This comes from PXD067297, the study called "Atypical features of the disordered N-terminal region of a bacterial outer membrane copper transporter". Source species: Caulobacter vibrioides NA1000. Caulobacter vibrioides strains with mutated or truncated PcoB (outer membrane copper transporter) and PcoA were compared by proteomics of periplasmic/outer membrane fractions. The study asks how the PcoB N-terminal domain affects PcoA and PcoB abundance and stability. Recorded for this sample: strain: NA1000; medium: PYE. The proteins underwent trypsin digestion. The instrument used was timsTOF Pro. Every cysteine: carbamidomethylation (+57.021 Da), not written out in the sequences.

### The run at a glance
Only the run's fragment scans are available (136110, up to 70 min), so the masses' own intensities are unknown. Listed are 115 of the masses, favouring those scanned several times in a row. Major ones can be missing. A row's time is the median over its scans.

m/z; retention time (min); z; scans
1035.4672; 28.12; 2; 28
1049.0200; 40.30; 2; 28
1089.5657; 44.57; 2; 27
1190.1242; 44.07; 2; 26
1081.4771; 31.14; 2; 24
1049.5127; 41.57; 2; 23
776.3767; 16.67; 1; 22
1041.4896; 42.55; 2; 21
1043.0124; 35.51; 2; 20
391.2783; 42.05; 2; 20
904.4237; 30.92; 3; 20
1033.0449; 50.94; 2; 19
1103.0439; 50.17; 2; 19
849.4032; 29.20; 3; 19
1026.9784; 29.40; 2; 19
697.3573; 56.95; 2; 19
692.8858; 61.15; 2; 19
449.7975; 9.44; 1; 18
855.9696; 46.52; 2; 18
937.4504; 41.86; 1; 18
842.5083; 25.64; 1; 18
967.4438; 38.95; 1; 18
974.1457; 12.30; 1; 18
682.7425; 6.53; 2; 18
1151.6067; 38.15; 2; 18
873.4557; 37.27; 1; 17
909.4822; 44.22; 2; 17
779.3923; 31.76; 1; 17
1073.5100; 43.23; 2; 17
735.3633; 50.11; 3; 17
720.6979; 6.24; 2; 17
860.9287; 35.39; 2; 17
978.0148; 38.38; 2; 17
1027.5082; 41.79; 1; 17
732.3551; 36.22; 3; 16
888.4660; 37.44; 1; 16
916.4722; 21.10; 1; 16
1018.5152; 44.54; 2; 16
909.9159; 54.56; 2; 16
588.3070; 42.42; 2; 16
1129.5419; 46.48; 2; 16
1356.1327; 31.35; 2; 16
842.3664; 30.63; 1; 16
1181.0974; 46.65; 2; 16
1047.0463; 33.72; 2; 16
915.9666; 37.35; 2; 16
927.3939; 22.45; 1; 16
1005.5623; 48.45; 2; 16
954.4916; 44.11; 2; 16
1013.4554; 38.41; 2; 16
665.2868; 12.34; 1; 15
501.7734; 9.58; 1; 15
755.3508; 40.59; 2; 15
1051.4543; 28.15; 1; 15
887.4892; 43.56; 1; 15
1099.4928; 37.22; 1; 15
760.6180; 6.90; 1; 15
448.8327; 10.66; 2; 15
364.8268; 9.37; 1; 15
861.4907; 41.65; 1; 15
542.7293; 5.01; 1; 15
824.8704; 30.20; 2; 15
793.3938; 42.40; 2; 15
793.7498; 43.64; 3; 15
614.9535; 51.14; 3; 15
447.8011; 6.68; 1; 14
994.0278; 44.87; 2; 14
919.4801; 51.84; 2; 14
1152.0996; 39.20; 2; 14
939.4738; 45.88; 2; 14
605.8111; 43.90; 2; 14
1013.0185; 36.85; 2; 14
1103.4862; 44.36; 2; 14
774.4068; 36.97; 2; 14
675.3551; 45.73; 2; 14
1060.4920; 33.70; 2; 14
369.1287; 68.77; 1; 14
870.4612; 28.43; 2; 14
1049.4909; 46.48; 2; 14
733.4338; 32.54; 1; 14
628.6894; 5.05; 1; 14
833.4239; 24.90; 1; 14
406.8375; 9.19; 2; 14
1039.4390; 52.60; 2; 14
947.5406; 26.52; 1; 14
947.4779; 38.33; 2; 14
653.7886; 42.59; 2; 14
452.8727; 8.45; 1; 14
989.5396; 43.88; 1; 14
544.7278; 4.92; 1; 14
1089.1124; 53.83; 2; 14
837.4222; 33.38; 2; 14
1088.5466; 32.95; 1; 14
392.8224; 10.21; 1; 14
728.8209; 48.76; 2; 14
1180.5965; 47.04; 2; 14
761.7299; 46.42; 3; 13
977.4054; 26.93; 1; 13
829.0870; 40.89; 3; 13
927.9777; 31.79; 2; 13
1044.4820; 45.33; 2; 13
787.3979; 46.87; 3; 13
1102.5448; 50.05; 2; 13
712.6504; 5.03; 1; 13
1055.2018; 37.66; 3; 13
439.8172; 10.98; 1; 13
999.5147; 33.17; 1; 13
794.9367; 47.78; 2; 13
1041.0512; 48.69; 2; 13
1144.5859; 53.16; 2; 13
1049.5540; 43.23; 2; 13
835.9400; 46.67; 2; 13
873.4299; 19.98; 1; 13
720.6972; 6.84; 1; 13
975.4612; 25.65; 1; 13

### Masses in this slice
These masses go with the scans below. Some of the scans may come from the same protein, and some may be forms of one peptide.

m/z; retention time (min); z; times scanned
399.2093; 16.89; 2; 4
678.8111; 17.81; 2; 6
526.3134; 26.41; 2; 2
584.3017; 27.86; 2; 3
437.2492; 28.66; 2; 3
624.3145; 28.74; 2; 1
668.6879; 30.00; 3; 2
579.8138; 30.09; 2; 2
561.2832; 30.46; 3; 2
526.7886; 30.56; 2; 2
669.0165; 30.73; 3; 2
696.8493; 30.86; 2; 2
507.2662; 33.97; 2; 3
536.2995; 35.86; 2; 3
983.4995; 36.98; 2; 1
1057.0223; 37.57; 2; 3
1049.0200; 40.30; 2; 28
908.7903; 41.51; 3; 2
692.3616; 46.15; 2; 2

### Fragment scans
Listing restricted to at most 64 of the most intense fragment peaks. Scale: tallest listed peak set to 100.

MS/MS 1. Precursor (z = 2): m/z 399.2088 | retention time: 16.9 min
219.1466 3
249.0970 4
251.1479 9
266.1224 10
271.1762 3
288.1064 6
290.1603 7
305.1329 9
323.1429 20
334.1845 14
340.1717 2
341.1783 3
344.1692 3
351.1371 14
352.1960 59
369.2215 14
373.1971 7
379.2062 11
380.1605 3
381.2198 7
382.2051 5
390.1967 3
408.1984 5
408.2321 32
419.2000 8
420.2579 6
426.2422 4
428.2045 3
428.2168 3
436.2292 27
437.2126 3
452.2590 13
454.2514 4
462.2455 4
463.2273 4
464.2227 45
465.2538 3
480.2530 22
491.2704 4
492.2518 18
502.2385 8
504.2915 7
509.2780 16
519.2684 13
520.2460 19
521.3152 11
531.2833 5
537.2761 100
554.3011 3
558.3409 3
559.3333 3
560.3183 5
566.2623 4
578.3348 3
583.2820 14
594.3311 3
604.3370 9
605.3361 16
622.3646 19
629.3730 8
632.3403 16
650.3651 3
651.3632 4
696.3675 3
Matched peaks: {"583.28": "y5", "696.37": "y6", "352.20": "b3", "480.25": "b4", "537.28": "b5", "650.37": "b6", "428.22": "y4-18", "566.26": "y5-17", "340.17": "y6-17^2", "334.18": "b3-18", "462.25": "b4-18", "463.23": "b4-17", "519.27": "b5-18", "520.25": "b5-17", "632.34": "b6-18", "452.26": "a4", "509.28": "a5", "622.36": "a6", "323.14": "internal-HQG", "379.21": "internal-LHQ", "436.23": "internal-LHQG"}
Peptide: TLHQGIE
How sure: 0.99
Other contenders: none found
Protein: TonB dependent receptor (CCNA_03615, A0A0H3CDK2)

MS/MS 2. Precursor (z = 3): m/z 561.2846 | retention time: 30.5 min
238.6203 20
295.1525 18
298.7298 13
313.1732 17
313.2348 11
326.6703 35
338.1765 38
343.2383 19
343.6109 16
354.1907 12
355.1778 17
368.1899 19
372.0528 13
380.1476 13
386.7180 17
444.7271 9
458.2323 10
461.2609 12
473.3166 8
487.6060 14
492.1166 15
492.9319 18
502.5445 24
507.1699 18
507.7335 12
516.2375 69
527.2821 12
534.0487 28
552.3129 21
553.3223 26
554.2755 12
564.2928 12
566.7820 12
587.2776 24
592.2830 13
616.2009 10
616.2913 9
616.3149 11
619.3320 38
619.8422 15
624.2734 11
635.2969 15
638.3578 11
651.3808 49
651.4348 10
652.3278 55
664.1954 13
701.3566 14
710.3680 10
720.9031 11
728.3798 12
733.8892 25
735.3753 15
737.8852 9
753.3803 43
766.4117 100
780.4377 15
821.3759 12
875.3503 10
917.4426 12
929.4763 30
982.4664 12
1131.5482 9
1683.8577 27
Matched peaks: {"338.18": "y2", "552.31": "y4", "651.38": "y5", "766.41": "y6", "929.48": "y7", "652.33": "b6", "326.67": "b6^2", "753.38": "b7", "516.24": "b9^2", "616.29": "b11^2", "635.30": "b6-17", "735.38": "b7-18", "368.19": "b7-18^2", "507.73": "b9-17^2", "380.15": "internal-TYD"}
Peptide: GHRGPFTYDVTLYR
How sure: 0.99
Other contenders: none found
Protein: TonB dependent receptor (CCNA_03615, A0A0H3CDK2)

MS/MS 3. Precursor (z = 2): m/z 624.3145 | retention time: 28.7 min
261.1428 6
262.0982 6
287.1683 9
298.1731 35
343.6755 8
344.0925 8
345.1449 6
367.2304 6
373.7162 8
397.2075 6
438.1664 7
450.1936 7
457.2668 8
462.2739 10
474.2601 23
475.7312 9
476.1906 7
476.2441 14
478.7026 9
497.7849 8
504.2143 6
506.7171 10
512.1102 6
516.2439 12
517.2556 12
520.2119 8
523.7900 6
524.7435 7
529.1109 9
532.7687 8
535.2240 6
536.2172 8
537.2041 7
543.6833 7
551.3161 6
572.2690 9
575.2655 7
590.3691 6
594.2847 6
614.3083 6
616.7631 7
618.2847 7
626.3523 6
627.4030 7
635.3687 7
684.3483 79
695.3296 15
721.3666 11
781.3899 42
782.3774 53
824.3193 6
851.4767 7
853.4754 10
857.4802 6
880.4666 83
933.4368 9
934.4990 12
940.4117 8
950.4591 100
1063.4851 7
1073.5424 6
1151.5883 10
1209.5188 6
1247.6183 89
Matched peaks: {"594.28": "y5", "695.33": "y6", "782.38": "y7", "950.46": "y9", "475.73": "y9^2", "298.17": "b3", "933.44": "y9-17", "1247.62": "p", "450.19": "internal-STFN", "618.28": "internal-PASTFN"}
Peptide: PSIPASTFNADK
How sure: 0.55
Other contenders: something else (confidence 0.45)
Protein: TonB dependent receptor (CCNA_03615, A0A0H3CDK2), if the peptide is right

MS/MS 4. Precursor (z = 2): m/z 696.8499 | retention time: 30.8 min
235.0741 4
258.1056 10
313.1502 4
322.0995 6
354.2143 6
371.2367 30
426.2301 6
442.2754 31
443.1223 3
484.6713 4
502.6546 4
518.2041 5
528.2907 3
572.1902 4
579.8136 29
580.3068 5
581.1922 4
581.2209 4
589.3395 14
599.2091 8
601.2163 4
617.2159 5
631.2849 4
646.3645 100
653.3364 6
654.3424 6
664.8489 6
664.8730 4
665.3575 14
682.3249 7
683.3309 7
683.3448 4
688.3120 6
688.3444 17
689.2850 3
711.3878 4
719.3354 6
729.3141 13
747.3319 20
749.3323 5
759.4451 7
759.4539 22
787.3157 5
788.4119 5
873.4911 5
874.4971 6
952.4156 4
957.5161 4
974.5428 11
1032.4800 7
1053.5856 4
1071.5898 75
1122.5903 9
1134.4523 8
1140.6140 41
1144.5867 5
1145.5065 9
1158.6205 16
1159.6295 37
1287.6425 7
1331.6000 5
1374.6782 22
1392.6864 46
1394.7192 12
Matched peaks: {"371.24": "y3", "442.28": "y4", "589.34": "y5", "646.36": "y6", "759.45": "y7", "873.49": "y8", "974.54": "y9", "1071.59": "y10", "1158.62": "y11", "579.81": "y11^2", "653.34": "y12^2", "235.07": "b2", "747.33": "b7", "354.21": "y3-17", "957.52": "y9-17", "1053.59": "y10-18", "1140.61": "y11-18", "1287.64": "y12-18", "258.11": "b3-64", "617.22": "b6-17", "683.33": "b7-64", "729.31": "b7-18", "719.34": "a7", "664.85": "p-64^2", "1392.69": "p", "313.15": "internal-PTN", "426.23": "internal-PTNI", "874.50": "y8 isotope"}
Peptide: SM(ox)SPTNIGFAPVR
How sure: 0.99
Other contenders: none found
Protein: TonB dependent receptor (CCNA_03615, A0A0H3CDK2)

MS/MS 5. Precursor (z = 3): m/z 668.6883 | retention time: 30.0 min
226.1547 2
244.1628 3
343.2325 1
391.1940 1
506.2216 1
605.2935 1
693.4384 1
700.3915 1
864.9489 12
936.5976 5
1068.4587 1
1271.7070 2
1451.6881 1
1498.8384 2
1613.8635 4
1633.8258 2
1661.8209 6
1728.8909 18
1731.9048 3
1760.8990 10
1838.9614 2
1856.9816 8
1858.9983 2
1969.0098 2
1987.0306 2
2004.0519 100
Matched peaks: {"244.16": "y2", "343.23": "y3", "936.60": "y8", "1271.71": "y11", "700.39": "y12^2", "1498.84": "y13", "1613.86": "y14", "1728.89": "y15", "864.95": "y15^2", "1856.98": "y16", "391.19": "b3", "506.22": "b4", "605.29": "b5", "1068.46": "b9", "1451.69": "b12", "1661.82": "b14", "1760.90": "b15", "226.15": "y2-18", "1838.96": "y16-18", "1633.83": "a14", "2004.05": "p"}
Peptide: FKDDVQYGDNRLPIVPK
How sure: 0.99
Other contenders: none found
Protein: TonB dependent receptor (CCNA_03615, A0A0H3CDK2)

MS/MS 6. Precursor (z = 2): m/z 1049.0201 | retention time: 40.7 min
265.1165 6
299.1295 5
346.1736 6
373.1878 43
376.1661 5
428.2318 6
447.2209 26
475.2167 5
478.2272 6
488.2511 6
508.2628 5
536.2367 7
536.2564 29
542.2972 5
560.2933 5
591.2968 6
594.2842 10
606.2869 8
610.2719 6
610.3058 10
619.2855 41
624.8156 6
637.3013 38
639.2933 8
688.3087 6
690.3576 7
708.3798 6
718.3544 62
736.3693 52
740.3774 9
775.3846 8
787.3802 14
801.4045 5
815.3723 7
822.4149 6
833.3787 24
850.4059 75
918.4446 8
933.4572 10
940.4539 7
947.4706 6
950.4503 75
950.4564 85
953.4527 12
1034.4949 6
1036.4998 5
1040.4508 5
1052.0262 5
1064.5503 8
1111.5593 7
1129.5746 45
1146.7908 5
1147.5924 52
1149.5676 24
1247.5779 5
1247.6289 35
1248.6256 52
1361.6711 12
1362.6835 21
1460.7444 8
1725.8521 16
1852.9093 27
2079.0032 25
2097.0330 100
Matched peaks: {"447.22": "y4", "594.28": "y5", "950.46": "y9", "1247.63": "y12", "1361.67": "y13", "1460.74": "y14", "1852.91": "y17", "373.19": "b3", "536.26": "b4", "637.30": "b5", "736.37": "b6", "850.41": "b7", "947.47": "b8", "1034.49": "b9", "1147.59": "b10", "918.44": "y17-17^2", "619.29": "b5-18", "718.35": "b6-18", "833.38": "b7-17", "1129.57": "b10-18", "508.26": "a4", "708.38": "a6", "822.41": "a7", "2097.03": "p", "265.12": "internal-YT", "478.23": "internal-YTVN", "1248.63": "y12 isotope"}
Peptide: MLQYTVNPSIPASTFNADK
How sure: 0.99
Other contenders: none found
Protein: TonB dependent receptor (CCNA_03615, A0A0H3CDK2)

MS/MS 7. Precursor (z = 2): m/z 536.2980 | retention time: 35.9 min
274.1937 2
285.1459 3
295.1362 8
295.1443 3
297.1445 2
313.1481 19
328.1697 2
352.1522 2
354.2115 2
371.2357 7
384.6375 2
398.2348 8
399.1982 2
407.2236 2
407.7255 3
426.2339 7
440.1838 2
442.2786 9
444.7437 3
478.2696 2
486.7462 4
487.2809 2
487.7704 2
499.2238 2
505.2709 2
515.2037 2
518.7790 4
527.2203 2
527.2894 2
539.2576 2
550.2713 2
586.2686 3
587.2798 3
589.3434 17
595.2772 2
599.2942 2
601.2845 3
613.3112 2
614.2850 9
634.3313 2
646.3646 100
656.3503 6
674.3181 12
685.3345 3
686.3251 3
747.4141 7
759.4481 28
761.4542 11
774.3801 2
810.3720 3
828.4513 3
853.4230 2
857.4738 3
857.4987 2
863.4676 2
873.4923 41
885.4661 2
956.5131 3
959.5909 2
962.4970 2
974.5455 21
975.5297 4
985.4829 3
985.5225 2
Against scan 4, the neutral mass is about 321.10 Da lighter. Recurring here: scan 4's y3, y4, y5, y6, y7, y8 and y9. Shifted by that mass: scan 4's b7 to 426.23 (b4 here).
Matched peaks: {"371.24": "y3", "442.28": "y4", "589.34": "y5", "646.36": "y6", "759.45": "y7", "873.49": "y8", "974.55": "y9", "487.77": "y9^2", "313.15": "b3", "426.23": "b4", "354.21": "y3-17", "956.51": "y9-18", "295.14": "b3-18", "527.29": "p-18^2"}
Peptide: PTNIGFAPVR
How sure: 0.99
Other contenders: none found
Protein: TonB dependent receptor (CCNA_03615, A0A0H3CDK2)

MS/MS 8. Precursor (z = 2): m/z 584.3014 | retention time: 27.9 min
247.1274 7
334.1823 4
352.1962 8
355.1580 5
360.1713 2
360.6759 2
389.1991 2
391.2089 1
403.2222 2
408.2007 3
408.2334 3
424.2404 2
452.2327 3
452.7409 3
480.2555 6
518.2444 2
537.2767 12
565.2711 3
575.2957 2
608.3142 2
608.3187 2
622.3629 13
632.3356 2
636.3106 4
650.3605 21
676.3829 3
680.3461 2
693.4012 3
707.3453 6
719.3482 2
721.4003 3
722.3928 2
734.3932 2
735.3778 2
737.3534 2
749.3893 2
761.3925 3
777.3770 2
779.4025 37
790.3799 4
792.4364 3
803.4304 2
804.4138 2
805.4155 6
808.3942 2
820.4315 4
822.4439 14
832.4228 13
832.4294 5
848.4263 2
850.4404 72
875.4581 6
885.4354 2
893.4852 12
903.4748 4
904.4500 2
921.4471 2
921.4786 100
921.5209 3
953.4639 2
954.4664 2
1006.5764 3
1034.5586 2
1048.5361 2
Compared with scan 1, this peptide measures about 370.19 Da heavier. The peaks in common include scan 1's b3, b4, b5 and b6. Shifted by that mass: that scan's y5 to 953.46 (y9 here).
Matched peaks: {"247.13": "y2", "389.20": "y4", "518.24": "y5", "953.46": "y9", "352.20": "b3", "480.26": "b4", "537.28": "b5", "650.36": "b6", "779.40": "b7", "850.44": "b8", "921.48": "b9", "1034.56": "b10", "1048.54": "y10-18", "761.39": "b7-18", "832.43": "b8-18", "904.45": "b9-17", "452.23": "b9-18^2", "622.36": "a6", "822.44": "a8", "893.49": "a9", "575.30": "p-18^2", "954.47": "y9 isotope"}
Peptide: TLHQGIEAALD
How sure: 0.99
Other contenders: none found
Protein: TonB dependent receptor (CCNA_03615, A0A0H3CDK2)

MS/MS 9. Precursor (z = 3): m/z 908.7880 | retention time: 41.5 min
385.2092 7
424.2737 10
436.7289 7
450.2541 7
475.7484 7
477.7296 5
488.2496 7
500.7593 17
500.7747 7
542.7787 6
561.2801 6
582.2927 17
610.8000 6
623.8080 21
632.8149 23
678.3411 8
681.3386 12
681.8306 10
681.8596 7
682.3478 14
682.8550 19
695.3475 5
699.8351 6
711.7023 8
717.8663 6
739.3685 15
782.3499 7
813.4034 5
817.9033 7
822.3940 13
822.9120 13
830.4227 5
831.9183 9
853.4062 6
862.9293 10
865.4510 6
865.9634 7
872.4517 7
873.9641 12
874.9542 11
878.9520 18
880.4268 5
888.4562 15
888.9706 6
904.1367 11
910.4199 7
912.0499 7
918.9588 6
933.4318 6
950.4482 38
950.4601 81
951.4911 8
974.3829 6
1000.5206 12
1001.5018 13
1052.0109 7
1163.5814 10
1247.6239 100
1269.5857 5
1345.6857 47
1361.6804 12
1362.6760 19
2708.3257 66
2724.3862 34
Against scan 6, this peptide measures about 627.32 Da heavier. Recurring here: scan 6's y9, y12 and y13. Moved by the same mass: scan 6's b3 to 1000.52 (b9 here), b4 to 1163.58 (b10 here).
Matched peaks: {"695.35": "y6", "853.41": "y8", "950.46": "y9", "1247.62": "y12", "1361.68": "y13", "681.34": "y13^2", "862.93": "y16^2", "872.45": "b8", "436.73": "b8^2", "1000.52": "b9", "500.76": "b9^2", "1163.58": "b10", "582.29": "b10^2", "632.81": "b11^2", "682.35": "b12^2", "739.37": "b13^2", "933.43": "y9-17", "623.81": "b11-18^2", "1345.69": "b12-18", "822.39": "b15-18^2", "822.91": "b15-17^2", "878.95": "b16-18^2", "1362.68": "p^2", "682.86": "b12^2 isotope"}
Peptide: AELKGEMLQYTVNPSIPASTFNADK
How sure: 0.90
Other contenders: none found
Protein: TonB dependent receptor (CCNA_03615, A0A0H3CDK2)

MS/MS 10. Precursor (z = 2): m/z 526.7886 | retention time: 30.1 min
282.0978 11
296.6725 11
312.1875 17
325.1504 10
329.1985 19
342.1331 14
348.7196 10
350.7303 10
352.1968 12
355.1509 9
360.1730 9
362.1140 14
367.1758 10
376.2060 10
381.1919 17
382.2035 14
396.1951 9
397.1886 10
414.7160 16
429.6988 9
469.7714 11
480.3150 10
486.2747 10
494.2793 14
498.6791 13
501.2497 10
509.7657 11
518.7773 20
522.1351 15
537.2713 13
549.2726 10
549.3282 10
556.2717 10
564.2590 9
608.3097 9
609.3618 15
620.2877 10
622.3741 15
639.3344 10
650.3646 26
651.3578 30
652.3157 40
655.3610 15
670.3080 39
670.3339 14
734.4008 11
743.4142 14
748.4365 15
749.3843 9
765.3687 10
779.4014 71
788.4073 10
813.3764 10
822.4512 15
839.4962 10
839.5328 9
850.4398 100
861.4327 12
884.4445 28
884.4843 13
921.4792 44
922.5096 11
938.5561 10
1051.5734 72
Relative to scan 8, the neutral mass is about 115.03 Da lighter. Recurring here: scan 8's b3, b5, b6, b7, b8 and b9.
Matched peaks: {"352.20": "b3", "537.27": "b5", "650.36": "b6", "779.40": "b7", "850.44": "b8", "921.48": "b9"}
Peptide: TLHQGIEAAL
How sure: 0.98
Other contenders: none found
Protein: TonB dependent receptor (CCNA_03615, A0A0H3CDK2)

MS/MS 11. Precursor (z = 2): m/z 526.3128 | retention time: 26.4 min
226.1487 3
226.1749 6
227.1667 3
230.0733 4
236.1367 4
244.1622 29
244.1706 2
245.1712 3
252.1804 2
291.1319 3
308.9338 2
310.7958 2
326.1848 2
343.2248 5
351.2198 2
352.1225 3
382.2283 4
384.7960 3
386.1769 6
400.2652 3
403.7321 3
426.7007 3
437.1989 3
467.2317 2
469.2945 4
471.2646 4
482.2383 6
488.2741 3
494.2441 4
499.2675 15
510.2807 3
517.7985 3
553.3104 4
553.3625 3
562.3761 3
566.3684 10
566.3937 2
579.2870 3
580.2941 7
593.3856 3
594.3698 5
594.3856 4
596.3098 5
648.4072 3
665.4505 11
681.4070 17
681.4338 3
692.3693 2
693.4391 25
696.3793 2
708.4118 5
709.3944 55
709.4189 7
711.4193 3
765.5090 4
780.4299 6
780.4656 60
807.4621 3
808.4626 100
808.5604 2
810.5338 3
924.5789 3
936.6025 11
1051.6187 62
Against scan 5, this peptide measures about 952.43 Da lighter. The peaks in common include that scan's y2 and y8. Moved by the same mass: that scan's b12 to 499.27 (b4 here), b14 to 709.39 (b6 here), b15 to 808.46 (b7 here).
Matched peaks: {"244.16": "y2", "553.36": "y5", "936.60": "y8", "230.07": "b2", "386.18": "b3", "499.27": "b4", "596.31": "b5", "709.39": "b6", "808.46": "b7", "482.24": "b4-17", "579.29": "b5-17", "692.37": "b6-17", "471.26": "a4", "780.47": "a7", "517.80": "p-17^2", "1051.62": "p"}
Peptide: DNRLPIVPK
How sure: 0.99
Other contenders: none found
Protein: TonB dependent receptor (CCNA_03615, A0A0H3CDK2)

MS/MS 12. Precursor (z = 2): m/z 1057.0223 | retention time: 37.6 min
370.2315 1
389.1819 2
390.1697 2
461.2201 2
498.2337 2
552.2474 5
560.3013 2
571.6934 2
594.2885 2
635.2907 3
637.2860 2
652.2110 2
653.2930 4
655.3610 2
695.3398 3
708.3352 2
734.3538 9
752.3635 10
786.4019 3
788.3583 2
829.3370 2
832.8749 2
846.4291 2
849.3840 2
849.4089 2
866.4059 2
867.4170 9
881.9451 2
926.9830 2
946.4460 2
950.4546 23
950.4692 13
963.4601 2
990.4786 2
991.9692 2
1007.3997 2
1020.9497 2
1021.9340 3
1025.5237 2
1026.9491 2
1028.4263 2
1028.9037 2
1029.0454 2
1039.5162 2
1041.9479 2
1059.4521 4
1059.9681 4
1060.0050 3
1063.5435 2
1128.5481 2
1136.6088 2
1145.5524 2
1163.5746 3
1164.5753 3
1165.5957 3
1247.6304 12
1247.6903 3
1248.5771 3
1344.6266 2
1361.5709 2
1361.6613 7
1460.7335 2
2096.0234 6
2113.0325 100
Compared with scan 6, this peptide measures about 16.00 Da heavier. Recurring here: scan 6's y5, y9, y12, y13 and y14. Moved by the same mass: scan 6's b3 to 389.18, b4 to 552.25, b5 to 653.29, b6 to 752.36, b7 to 866.41.
Matched peaks: {"594.29": "y5", "695.34": "y6", "950.45": "y9", "1063.54": "y10", "1247.63": "y12", "1361.66": "y13", "1460.73": "y14", "389.18": "b3", "552.25": "b4", "653.29": "b5", "752.36": "b6", "866.41": "b7", "963.46": "b8", "1163.57": "b10", "1344.63": "y13-17", "635.29": "b5-18", "734.35": "b6-18", "849.38": "b7-17", "1145.55": "b10-18", "2113.03": "p", "1164.58": "b10 isotope"}
Peptide: M(ox)LQYTVNPSIPASTFNADK
How sure: 0.99
Other contenders: none found
Protein: TonB dependent receptor (CCNA_03615, A0A0H3CDK2)

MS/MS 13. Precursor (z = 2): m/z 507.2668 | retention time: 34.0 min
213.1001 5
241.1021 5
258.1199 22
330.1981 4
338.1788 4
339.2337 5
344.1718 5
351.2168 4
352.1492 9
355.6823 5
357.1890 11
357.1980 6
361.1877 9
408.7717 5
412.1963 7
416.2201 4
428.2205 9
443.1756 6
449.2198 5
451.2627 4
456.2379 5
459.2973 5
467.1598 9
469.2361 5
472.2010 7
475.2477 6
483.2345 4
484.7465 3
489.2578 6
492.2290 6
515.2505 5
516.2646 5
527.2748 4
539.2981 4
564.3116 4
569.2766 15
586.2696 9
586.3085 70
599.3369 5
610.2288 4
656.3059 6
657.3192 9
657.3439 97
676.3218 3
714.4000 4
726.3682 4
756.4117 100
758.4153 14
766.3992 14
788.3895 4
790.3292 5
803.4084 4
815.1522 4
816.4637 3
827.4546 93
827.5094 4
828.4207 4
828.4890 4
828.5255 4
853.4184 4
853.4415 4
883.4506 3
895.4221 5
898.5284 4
Matched peaks: {"489.26": "y3", "586.31": "y4", "657.34": "y5", "756.41": "y6", "827.45": "y7", "258.12": "b2", "357.19": "b3", "344.17": "y2-17", "569.28": "y4-17", "412.20": "internal-PQW", "483.23": "internal-APQW"}
Peptide: WAVAPQWR
How sure: 0.99
Other contenders: none found
Protein: TonB dependent receptor (CCNA_03615, A0A0H3CDK2)

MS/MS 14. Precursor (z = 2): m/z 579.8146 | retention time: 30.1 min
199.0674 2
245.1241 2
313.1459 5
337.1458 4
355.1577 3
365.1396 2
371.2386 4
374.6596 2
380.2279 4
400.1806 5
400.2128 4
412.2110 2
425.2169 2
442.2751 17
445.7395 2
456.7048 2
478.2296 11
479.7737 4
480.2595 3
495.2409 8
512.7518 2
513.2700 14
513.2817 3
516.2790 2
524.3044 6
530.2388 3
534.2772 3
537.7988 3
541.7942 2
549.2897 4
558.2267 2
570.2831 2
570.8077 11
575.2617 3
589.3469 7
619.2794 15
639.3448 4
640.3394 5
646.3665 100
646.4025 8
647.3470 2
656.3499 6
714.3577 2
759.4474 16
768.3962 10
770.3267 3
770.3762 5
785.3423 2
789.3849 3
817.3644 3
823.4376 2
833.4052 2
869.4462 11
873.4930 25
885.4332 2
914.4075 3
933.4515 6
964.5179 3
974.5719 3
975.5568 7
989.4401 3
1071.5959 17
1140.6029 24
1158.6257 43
Compared with scan 7, the neutral mass is about 87.03 Da heavier. Recurring here: that scan's y3, y4, y5, y6, y7 and y8. Shifted by that mass: scan 7's b3 to 400.18 (b4 here), b4 to 513.27 (b5 here).
Matched peaks: {"371.24": "y3", "442.28": "y4", "589.35": "y5", "646.37": "y6", "759.45": "y7", "380.23": "y7^2", "873.49": "y8", "1071.60": "y10", "400.18": "b4", "513.27": "b5", "570.28": "b6", "885.43": "b9", "770.38": "b8-18", "570.81": "p-18^2", "1158.63": "p"}
Peptide: SPTNIGFAPVR
How sure: 0.99
Other contenders: none found
Protein: TonB dependent receptor (CCNA_03615, A0A0H3CDK2)

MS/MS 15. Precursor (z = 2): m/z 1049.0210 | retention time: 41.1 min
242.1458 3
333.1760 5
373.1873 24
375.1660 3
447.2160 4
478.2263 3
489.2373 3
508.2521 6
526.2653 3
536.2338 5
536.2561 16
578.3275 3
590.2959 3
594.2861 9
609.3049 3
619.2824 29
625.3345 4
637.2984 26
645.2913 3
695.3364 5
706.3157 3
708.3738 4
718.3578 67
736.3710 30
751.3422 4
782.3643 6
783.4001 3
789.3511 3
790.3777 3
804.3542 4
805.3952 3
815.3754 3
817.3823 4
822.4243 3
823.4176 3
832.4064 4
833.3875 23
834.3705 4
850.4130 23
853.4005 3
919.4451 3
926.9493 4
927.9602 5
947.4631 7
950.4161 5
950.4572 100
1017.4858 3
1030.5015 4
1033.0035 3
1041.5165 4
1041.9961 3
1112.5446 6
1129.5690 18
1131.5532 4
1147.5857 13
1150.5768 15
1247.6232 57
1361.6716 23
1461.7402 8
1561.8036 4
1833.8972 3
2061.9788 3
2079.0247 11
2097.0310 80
The same precursor as scan 6 and at about the same time. Shared peaks include that scan's b7, b8, b10, y4, y5, y9, y12 and y13.
Matched peaks: {"333.18": "y3", "447.22": "y4", "594.29": "y5", "695.34": "y6", "782.36": "y7", "853.40": "y8", "950.46": "y9", "1150.58": "y11", "1247.62": "y12", "1361.67": "y13", "1561.80": "y15", "926.95": "y17^2", "373.19": "b3", "536.26": "b4", "637.30": "b5", "736.37": "b6", "850.41": "b7", "947.46": "b8", "1147.59": "b10", "619.28": "b5-18", "718.36": "b6-18", "832.41": "b7-18", "833.39": "b7-17", "1017.49": "b9-17", "1129.57": "b10-18", "609.30": "a5", "708.37": "a6", "2097.03": "p", "478.23": "internal-YTVN"}
Peptide: MLQYTVNPSIPASTFNADK
How sure: 0.99
Other contenders: none found
Protein: TonB dependent receptor (CCNA_03615, A0A0H3CDK2)

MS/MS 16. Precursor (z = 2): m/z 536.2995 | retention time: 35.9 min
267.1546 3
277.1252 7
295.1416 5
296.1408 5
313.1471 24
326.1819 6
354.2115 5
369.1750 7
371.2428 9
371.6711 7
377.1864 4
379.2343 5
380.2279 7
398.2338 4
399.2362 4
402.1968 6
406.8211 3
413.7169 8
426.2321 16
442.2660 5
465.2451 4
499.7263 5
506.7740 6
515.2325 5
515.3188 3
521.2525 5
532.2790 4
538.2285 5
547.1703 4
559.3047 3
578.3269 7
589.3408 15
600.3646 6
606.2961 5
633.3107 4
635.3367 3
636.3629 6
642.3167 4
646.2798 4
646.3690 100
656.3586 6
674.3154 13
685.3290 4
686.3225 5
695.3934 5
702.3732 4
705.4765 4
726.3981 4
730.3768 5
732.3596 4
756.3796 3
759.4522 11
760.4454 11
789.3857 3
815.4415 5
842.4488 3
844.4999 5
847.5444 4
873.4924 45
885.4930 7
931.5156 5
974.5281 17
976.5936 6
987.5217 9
Same precursor as scan 7 and at about the same time. Shared peaks include that scan's b3, b4, y3, y5, y6, y7, y8 and y9.
Matched peaks: {"371.24": "y3", "589.34": "y5", "646.37": "y6", "759.45": "y7", "380.23": "y7^2", "873.49": "y8", "974.53": "y9", "313.15": "b3", "426.23": "b4", "354.21": "y3-17", "295.14": "b3-18", "465.25": "b5-18"}
Peptide: PTNIGFAPVR
How sure: 0.99
Other contenders: none found
Protein: TonB dependent receptor (CCNA_03615, A0A0H3CDK2)

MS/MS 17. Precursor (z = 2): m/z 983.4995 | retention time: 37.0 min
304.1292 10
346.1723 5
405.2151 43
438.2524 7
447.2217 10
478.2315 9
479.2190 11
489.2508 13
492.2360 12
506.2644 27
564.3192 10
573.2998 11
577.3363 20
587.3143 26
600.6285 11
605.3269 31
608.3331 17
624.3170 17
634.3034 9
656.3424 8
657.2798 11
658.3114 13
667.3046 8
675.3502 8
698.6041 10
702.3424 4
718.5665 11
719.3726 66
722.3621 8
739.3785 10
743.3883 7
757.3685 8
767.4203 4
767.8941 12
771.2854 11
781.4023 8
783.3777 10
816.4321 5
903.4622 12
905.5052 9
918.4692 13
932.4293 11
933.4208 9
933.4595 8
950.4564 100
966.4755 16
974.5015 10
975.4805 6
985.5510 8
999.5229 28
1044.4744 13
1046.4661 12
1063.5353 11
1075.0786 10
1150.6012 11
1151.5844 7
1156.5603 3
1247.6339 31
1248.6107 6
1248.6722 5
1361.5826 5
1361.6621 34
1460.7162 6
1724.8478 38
Compared with scan 6, the neutral mass is about 131.04 Da lighter. Shared peaks include that scan's y4, y9, y12, y13 and y14. Moved by the same mass: that scan's b4 to 405.22 (b3 here), b5 to 506.26 (b4 here), b6 to 605.33 (b5 here), b7 to 719.37 (b6 here), b8 to 816.43 (b7 here).
Matched peaks: {"447.22": "y4", "950.46": "y9", "1063.54": "y10", "1247.63": "y12", "624.32": "y12^2", "1361.66": "y13", "1460.72": "y14", "781.40": "y15^2", "1724.85": "y16", "405.22": "b3", "506.26": "b4", "605.33": "b5", "719.37": "b6", "816.43": "b7", "903.46": "b8", "932.43": "y9-18", "933.42": "y9-17", "722.36": "y14-17^2", "587.31": "b5-18", "702.34": "b6-17", "999.52": "b9-17", "577.34": "a5", "974.50": "p-18^2", "478.23": "internal-YTVN"}
Peptide: LQYTVNPSIPASTFNADK
How sure: 0.99
Other contenders: none found
Protein: TonB dependent receptor (CCNA_03615, A0A0H3CDK2)

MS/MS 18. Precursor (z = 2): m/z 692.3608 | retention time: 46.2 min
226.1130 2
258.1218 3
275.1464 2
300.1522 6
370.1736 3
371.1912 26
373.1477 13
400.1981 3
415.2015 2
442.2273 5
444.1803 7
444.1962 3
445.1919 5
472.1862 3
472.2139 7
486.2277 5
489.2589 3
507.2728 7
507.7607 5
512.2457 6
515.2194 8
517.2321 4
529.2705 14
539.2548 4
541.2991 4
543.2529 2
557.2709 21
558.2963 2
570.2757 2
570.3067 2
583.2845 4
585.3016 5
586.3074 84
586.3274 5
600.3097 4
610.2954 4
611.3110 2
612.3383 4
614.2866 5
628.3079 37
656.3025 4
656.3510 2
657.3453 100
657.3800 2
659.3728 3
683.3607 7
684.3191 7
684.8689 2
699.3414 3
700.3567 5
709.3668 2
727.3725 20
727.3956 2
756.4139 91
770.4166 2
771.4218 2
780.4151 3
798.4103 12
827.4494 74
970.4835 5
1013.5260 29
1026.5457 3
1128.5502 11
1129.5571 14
Compared with scan 13, the neutral mass is about 370.19 Da heavier. Shared peaks include that scan's y3, y4, y5, y6 and y7. Moved by the same mass: scan 13's b2 to 628.31 (b6 here), b3 to 727.37 (b7 here).
Matched peaks: {"489.26": "y3", "586.31": "y4", "657.35": "y5", "756.41": "y6", "827.45": "y7", "1013.53": "y8", "507.27": "y8^2", "1128.55": "y9", "371.19": "b4", "557.27": "b5", "628.31": "b6", "727.37": "b7", "798.41": "b8", "539.25": "b5-18", "610.30": "b6-18", "709.37": "b7-18", "600.31": "a6", "770.42": "a8", "683.36": "p-18^2", "258.12": "internal-WA", "300.15": "internal-ALD", "373.15": "internal-DWA", "472.21": "internal-DWAV", "1129.56": "y9 isotope"}
Peptide: AALDWAVAPQWR
How sure: 0.99
Other contenders: none found
Protein: TonB dependent receptor (CCNA_03615, A0A0H3CDK2)

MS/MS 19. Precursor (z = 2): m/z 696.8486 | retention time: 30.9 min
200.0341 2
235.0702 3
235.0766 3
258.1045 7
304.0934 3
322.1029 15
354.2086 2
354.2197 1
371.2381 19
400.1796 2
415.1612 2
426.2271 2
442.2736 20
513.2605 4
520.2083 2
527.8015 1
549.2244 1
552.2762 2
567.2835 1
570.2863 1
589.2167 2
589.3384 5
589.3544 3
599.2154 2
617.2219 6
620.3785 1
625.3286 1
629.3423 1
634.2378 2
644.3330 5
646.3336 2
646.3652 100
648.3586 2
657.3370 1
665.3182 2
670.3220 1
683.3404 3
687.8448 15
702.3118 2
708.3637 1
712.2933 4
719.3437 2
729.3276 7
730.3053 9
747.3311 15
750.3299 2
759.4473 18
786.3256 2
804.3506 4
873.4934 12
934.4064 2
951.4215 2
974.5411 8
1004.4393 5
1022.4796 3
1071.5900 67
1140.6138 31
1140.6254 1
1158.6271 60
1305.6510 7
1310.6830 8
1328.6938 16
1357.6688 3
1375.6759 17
Same precursor as scan 4 and at about the same time. Shared peaks include scan 4's y4, y5, y6, y7, y8, y9, y10 and y11.
Matched peaks: {"371.24": "y3", "442.27": "y4", "589.34": "y5", "646.37": "y6", "759.45": "y7", "873.49": "y8", "974.54": "y9", "1071.59": "y10", "1158.63": "y11", "1305.65": "y12", "235.08": "b2", "322.10": "b3", "520.21": "b5", "634.24": "b6", "747.33": "b7", "804.35": "b8", "951.42": "b9", "1022.48": "b10", "354.21": "y3-17", "629.34": "y6-17", "1140.61": "y11-18", "644.33": "y12-18^2", "304.09": "b3-18", "617.22": "b6-17", "729.33": "b7-18", "730.31": "b7-17", "934.41": "b9-17", "1004.44": "b10-18", "687.84": "p-18^2", "400.18": "internal-SPTN"}
Peptide: SM(ox)SPTNIGFAPVR
How sure: 0.99
Other contenders: none found
Protein: TonB dependent receptor (CCNA_03615, A0A0H3CDK2)

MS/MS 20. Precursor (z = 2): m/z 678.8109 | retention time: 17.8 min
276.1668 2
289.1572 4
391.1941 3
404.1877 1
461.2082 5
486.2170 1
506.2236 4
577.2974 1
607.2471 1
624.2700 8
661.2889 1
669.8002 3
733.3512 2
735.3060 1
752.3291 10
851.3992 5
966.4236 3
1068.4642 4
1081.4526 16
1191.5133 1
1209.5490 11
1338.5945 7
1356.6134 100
Compared with scan 5, this peptide measures about 647.44 Da lighter. Shared peaks include scan 5's b3, b4 and b9. Shifted by that mass: that scan's y8 to 289.16 (y2 here), y11 to 624.27 (y5 here), y13 to 851.40 (y7 here), y14 to 966.42 (y8 here), y15 to 1081.45 (y9 here).
Matched peaks: {"289.16": "y2", "404.19": "y3", "461.21": "y4", "624.27": "y5", "752.33": "y6", "851.40": "y7", "966.42": "y8", "1081.45": "y9", "1209.55": "y10", "276.17": "b2", "391.19": "b3", "506.22": "b4", "733.35": "b6", "1068.46": "b9", "607.25": "y5-17", "735.31": "y6-17", "669.80": "p-18^2", "1356.61": "p"}
Peptide: FKDDVQYGDNR
How sure: 0.99
Other contenders: none found
Protein: TonB dependent receptor (CCNA_03615, A0A0H3CDK2)

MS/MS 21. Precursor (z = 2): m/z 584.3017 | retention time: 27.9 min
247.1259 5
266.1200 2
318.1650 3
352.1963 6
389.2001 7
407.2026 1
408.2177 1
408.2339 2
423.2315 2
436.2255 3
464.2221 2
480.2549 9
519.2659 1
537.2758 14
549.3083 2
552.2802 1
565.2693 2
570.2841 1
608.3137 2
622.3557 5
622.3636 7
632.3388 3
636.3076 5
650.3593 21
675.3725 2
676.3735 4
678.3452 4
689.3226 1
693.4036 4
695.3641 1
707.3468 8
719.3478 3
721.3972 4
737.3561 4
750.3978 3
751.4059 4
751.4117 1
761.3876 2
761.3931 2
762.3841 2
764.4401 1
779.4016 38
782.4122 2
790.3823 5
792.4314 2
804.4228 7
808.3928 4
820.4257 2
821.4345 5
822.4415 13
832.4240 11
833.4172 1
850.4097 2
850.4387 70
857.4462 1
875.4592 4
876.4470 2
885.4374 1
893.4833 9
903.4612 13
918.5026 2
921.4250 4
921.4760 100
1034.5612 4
Same precursor as scan 8 and at about the same time. Shared peaks include scan 8's b5, b6, b7, b8, b9, b10, y2 and y4.
Matched peaks: {"247.13": "y2", "318.17": "y3", "389.20": "y4", "352.20": "b3", "480.25": "b4", "537.28": "b5", "650.36": "b6", "779.40": "b7", "850.44": "b8", "921.48": "b9", "1034.56": "b10", "519.27": "b5-18", "761.39": "b7-18", "832.42": "b8-18", "833.42": "b8-17", "903.46": "b9-18", "622.36": "a6", "751.41": "a7", "822.44": "a8", "893.48": "a9", "436.23": "internal-LHQG"}
Peptide: TLHQGIEAALD
How sure: 0.99
Other contenders: none found
Protein: TonB dependent receptor (CCNA_03615, A0A0H3CDK2)

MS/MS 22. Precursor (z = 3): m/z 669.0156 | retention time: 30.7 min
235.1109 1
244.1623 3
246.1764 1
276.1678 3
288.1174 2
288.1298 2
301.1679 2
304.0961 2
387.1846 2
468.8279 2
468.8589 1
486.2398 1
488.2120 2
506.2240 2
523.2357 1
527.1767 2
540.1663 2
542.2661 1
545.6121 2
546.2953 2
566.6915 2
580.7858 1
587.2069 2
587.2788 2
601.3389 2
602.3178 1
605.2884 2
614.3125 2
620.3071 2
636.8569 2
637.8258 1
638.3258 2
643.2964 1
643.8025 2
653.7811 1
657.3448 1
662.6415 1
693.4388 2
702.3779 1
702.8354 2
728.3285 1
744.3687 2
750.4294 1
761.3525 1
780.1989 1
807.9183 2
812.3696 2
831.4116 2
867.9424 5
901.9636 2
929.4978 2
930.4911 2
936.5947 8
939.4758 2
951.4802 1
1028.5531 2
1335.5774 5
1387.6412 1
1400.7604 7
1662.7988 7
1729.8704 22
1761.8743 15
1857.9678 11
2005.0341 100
Against scan 5, this peptide measures about 0.98 Da heavier. The peaks in common include that scan's b4, b5, y2 and y8. Shifted by that mass: scan 5's b14 to 1662.80, b15 to 1761.87, y15 to 1729.87, y16 to 1857.97.
Matched peaks: {"244.16": "y2", "936.59": "y8", "1400.76": "y12", "750.43": "y13^2", "807.92": "y14^2", "1729.87": "y15", "1857.97": "y16", "929.50": "y16^2", "276.17": "b2", "506.22": "b4", "605.29": "b5", "1662.80": "b14", "1761.87": "b15", "488.21": "b4-18", "587.28": "b5-18", "2005.03": "p"}
Peptide: FKDDVQ(deam)YGDNRLPIVPK
How sure: 0.65
Other contenders: something else (confidence 0.35)
Protein: TonB dependent receptor (CCNA_03615, A0A0H3CDK2), if the peptide is right

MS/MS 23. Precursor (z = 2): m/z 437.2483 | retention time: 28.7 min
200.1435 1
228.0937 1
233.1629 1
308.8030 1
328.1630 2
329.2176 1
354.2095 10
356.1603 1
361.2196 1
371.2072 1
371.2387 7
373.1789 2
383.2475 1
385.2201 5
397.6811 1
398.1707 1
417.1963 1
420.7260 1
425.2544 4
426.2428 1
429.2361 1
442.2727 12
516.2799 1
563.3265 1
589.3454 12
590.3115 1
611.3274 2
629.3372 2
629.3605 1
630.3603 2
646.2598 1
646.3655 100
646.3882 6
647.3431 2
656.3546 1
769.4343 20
Compared with scan 7, the neutral mass is about 198.10 Da lighter. The peaks in common include scan 7's y3, y4, y5 and y6.
Matched peaks: {"371.24": "y3", "442.27": "y4", "589.35": "y5", "646.37": "y6", "354.21": "y3-17", "425.25": "y4-17", "629.34": "y6-17"}
Peptide: NIGFAPVR
How sure: 0.99
Other contenders: none found
Protein: TonB dependent receptor (CCNA_03615, A0A0H3CDK2)

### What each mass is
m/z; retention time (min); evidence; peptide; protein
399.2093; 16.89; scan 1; TLHQGIE; TonB dependent receptor (A0A0H3CDK2)
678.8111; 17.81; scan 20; FKDDVQYGDNR; TonB dependent receptor (A0A0H3CDK2)
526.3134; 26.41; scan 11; DNRLPIVPK; TonB dependent receptor (A0A0H3CDK2)
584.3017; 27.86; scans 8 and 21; TLHQGIEAALD; TonB dependent receptor (A0A0H3CDK2)
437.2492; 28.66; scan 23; NIGFAPVR; TonB dependent receptor (A0A0H3CDK2)
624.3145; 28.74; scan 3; PSIPASTFNADK (uncertain); TonB dependent receptor (A0A0H3CDK2), if the peptide is right
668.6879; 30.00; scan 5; FKDDVQYGDNRLPIVPK; TonB dependent receptor (A0A0H3CDK2)
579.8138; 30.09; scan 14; SPTNIGFAPVR; TonB dependent receptor (A0A0H3CDK2)
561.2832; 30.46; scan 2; GHRGPFTYDVTLYR; TonB dependent receptor (A0A0H3CDK2)
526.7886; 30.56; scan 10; TLHQGIEAAL; TonB dependent receptor (A0A0H3CDK2)
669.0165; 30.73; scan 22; FKDDVQ(deam)YGDNRLPIVPK (uncertain); TonB dependent receptor (A0A0H3CDK2), if the peptide is right
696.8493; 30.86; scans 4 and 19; SM(ox)SPTNIGFAPVR; TonB dependent receptor (A0A0H3CDK2)
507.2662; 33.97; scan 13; WAVAPQWR; TonB dependent receptor (A0A0H3CDK2)
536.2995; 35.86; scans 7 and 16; PTNIGFAPVR; TonB dependent receptor (A0A0H3CDK2)
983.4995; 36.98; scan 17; LQYTVNPSIPASTFNADK; TonB dependent receptor (A0A0H3CDK2)
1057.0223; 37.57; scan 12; M(ox)LQYTVNPSIPASTFNADK; TonB dependent receptor (A0A0H3CDK2)
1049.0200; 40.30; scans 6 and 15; MLQYTVNPSIPASTFNADK; TonB dependent receptor (A0A0H3CDK2)
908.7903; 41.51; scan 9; AELKGEMLQYTVNPSIPASTFNADK; TonB dependent receptor (A0A0H3CDK2)
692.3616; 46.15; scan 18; AALDWAVAPQWR; TonB dependent receptor (A0A0H3CDK2)

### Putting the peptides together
- Scans 1, 2, 4, 5, 6, 7, 8, 9, 10, 11, 12, 13, 14, 15, 16, 17, 18, 19, 20, 21 and 23: 16 peptides of TonB dependent receptor (CCNA_03615, A0A0H3CDK2). These scans cover residues 473-485, 498-555 and 567-583 of its 686 residues. Scans 3 and 22 may belong here too.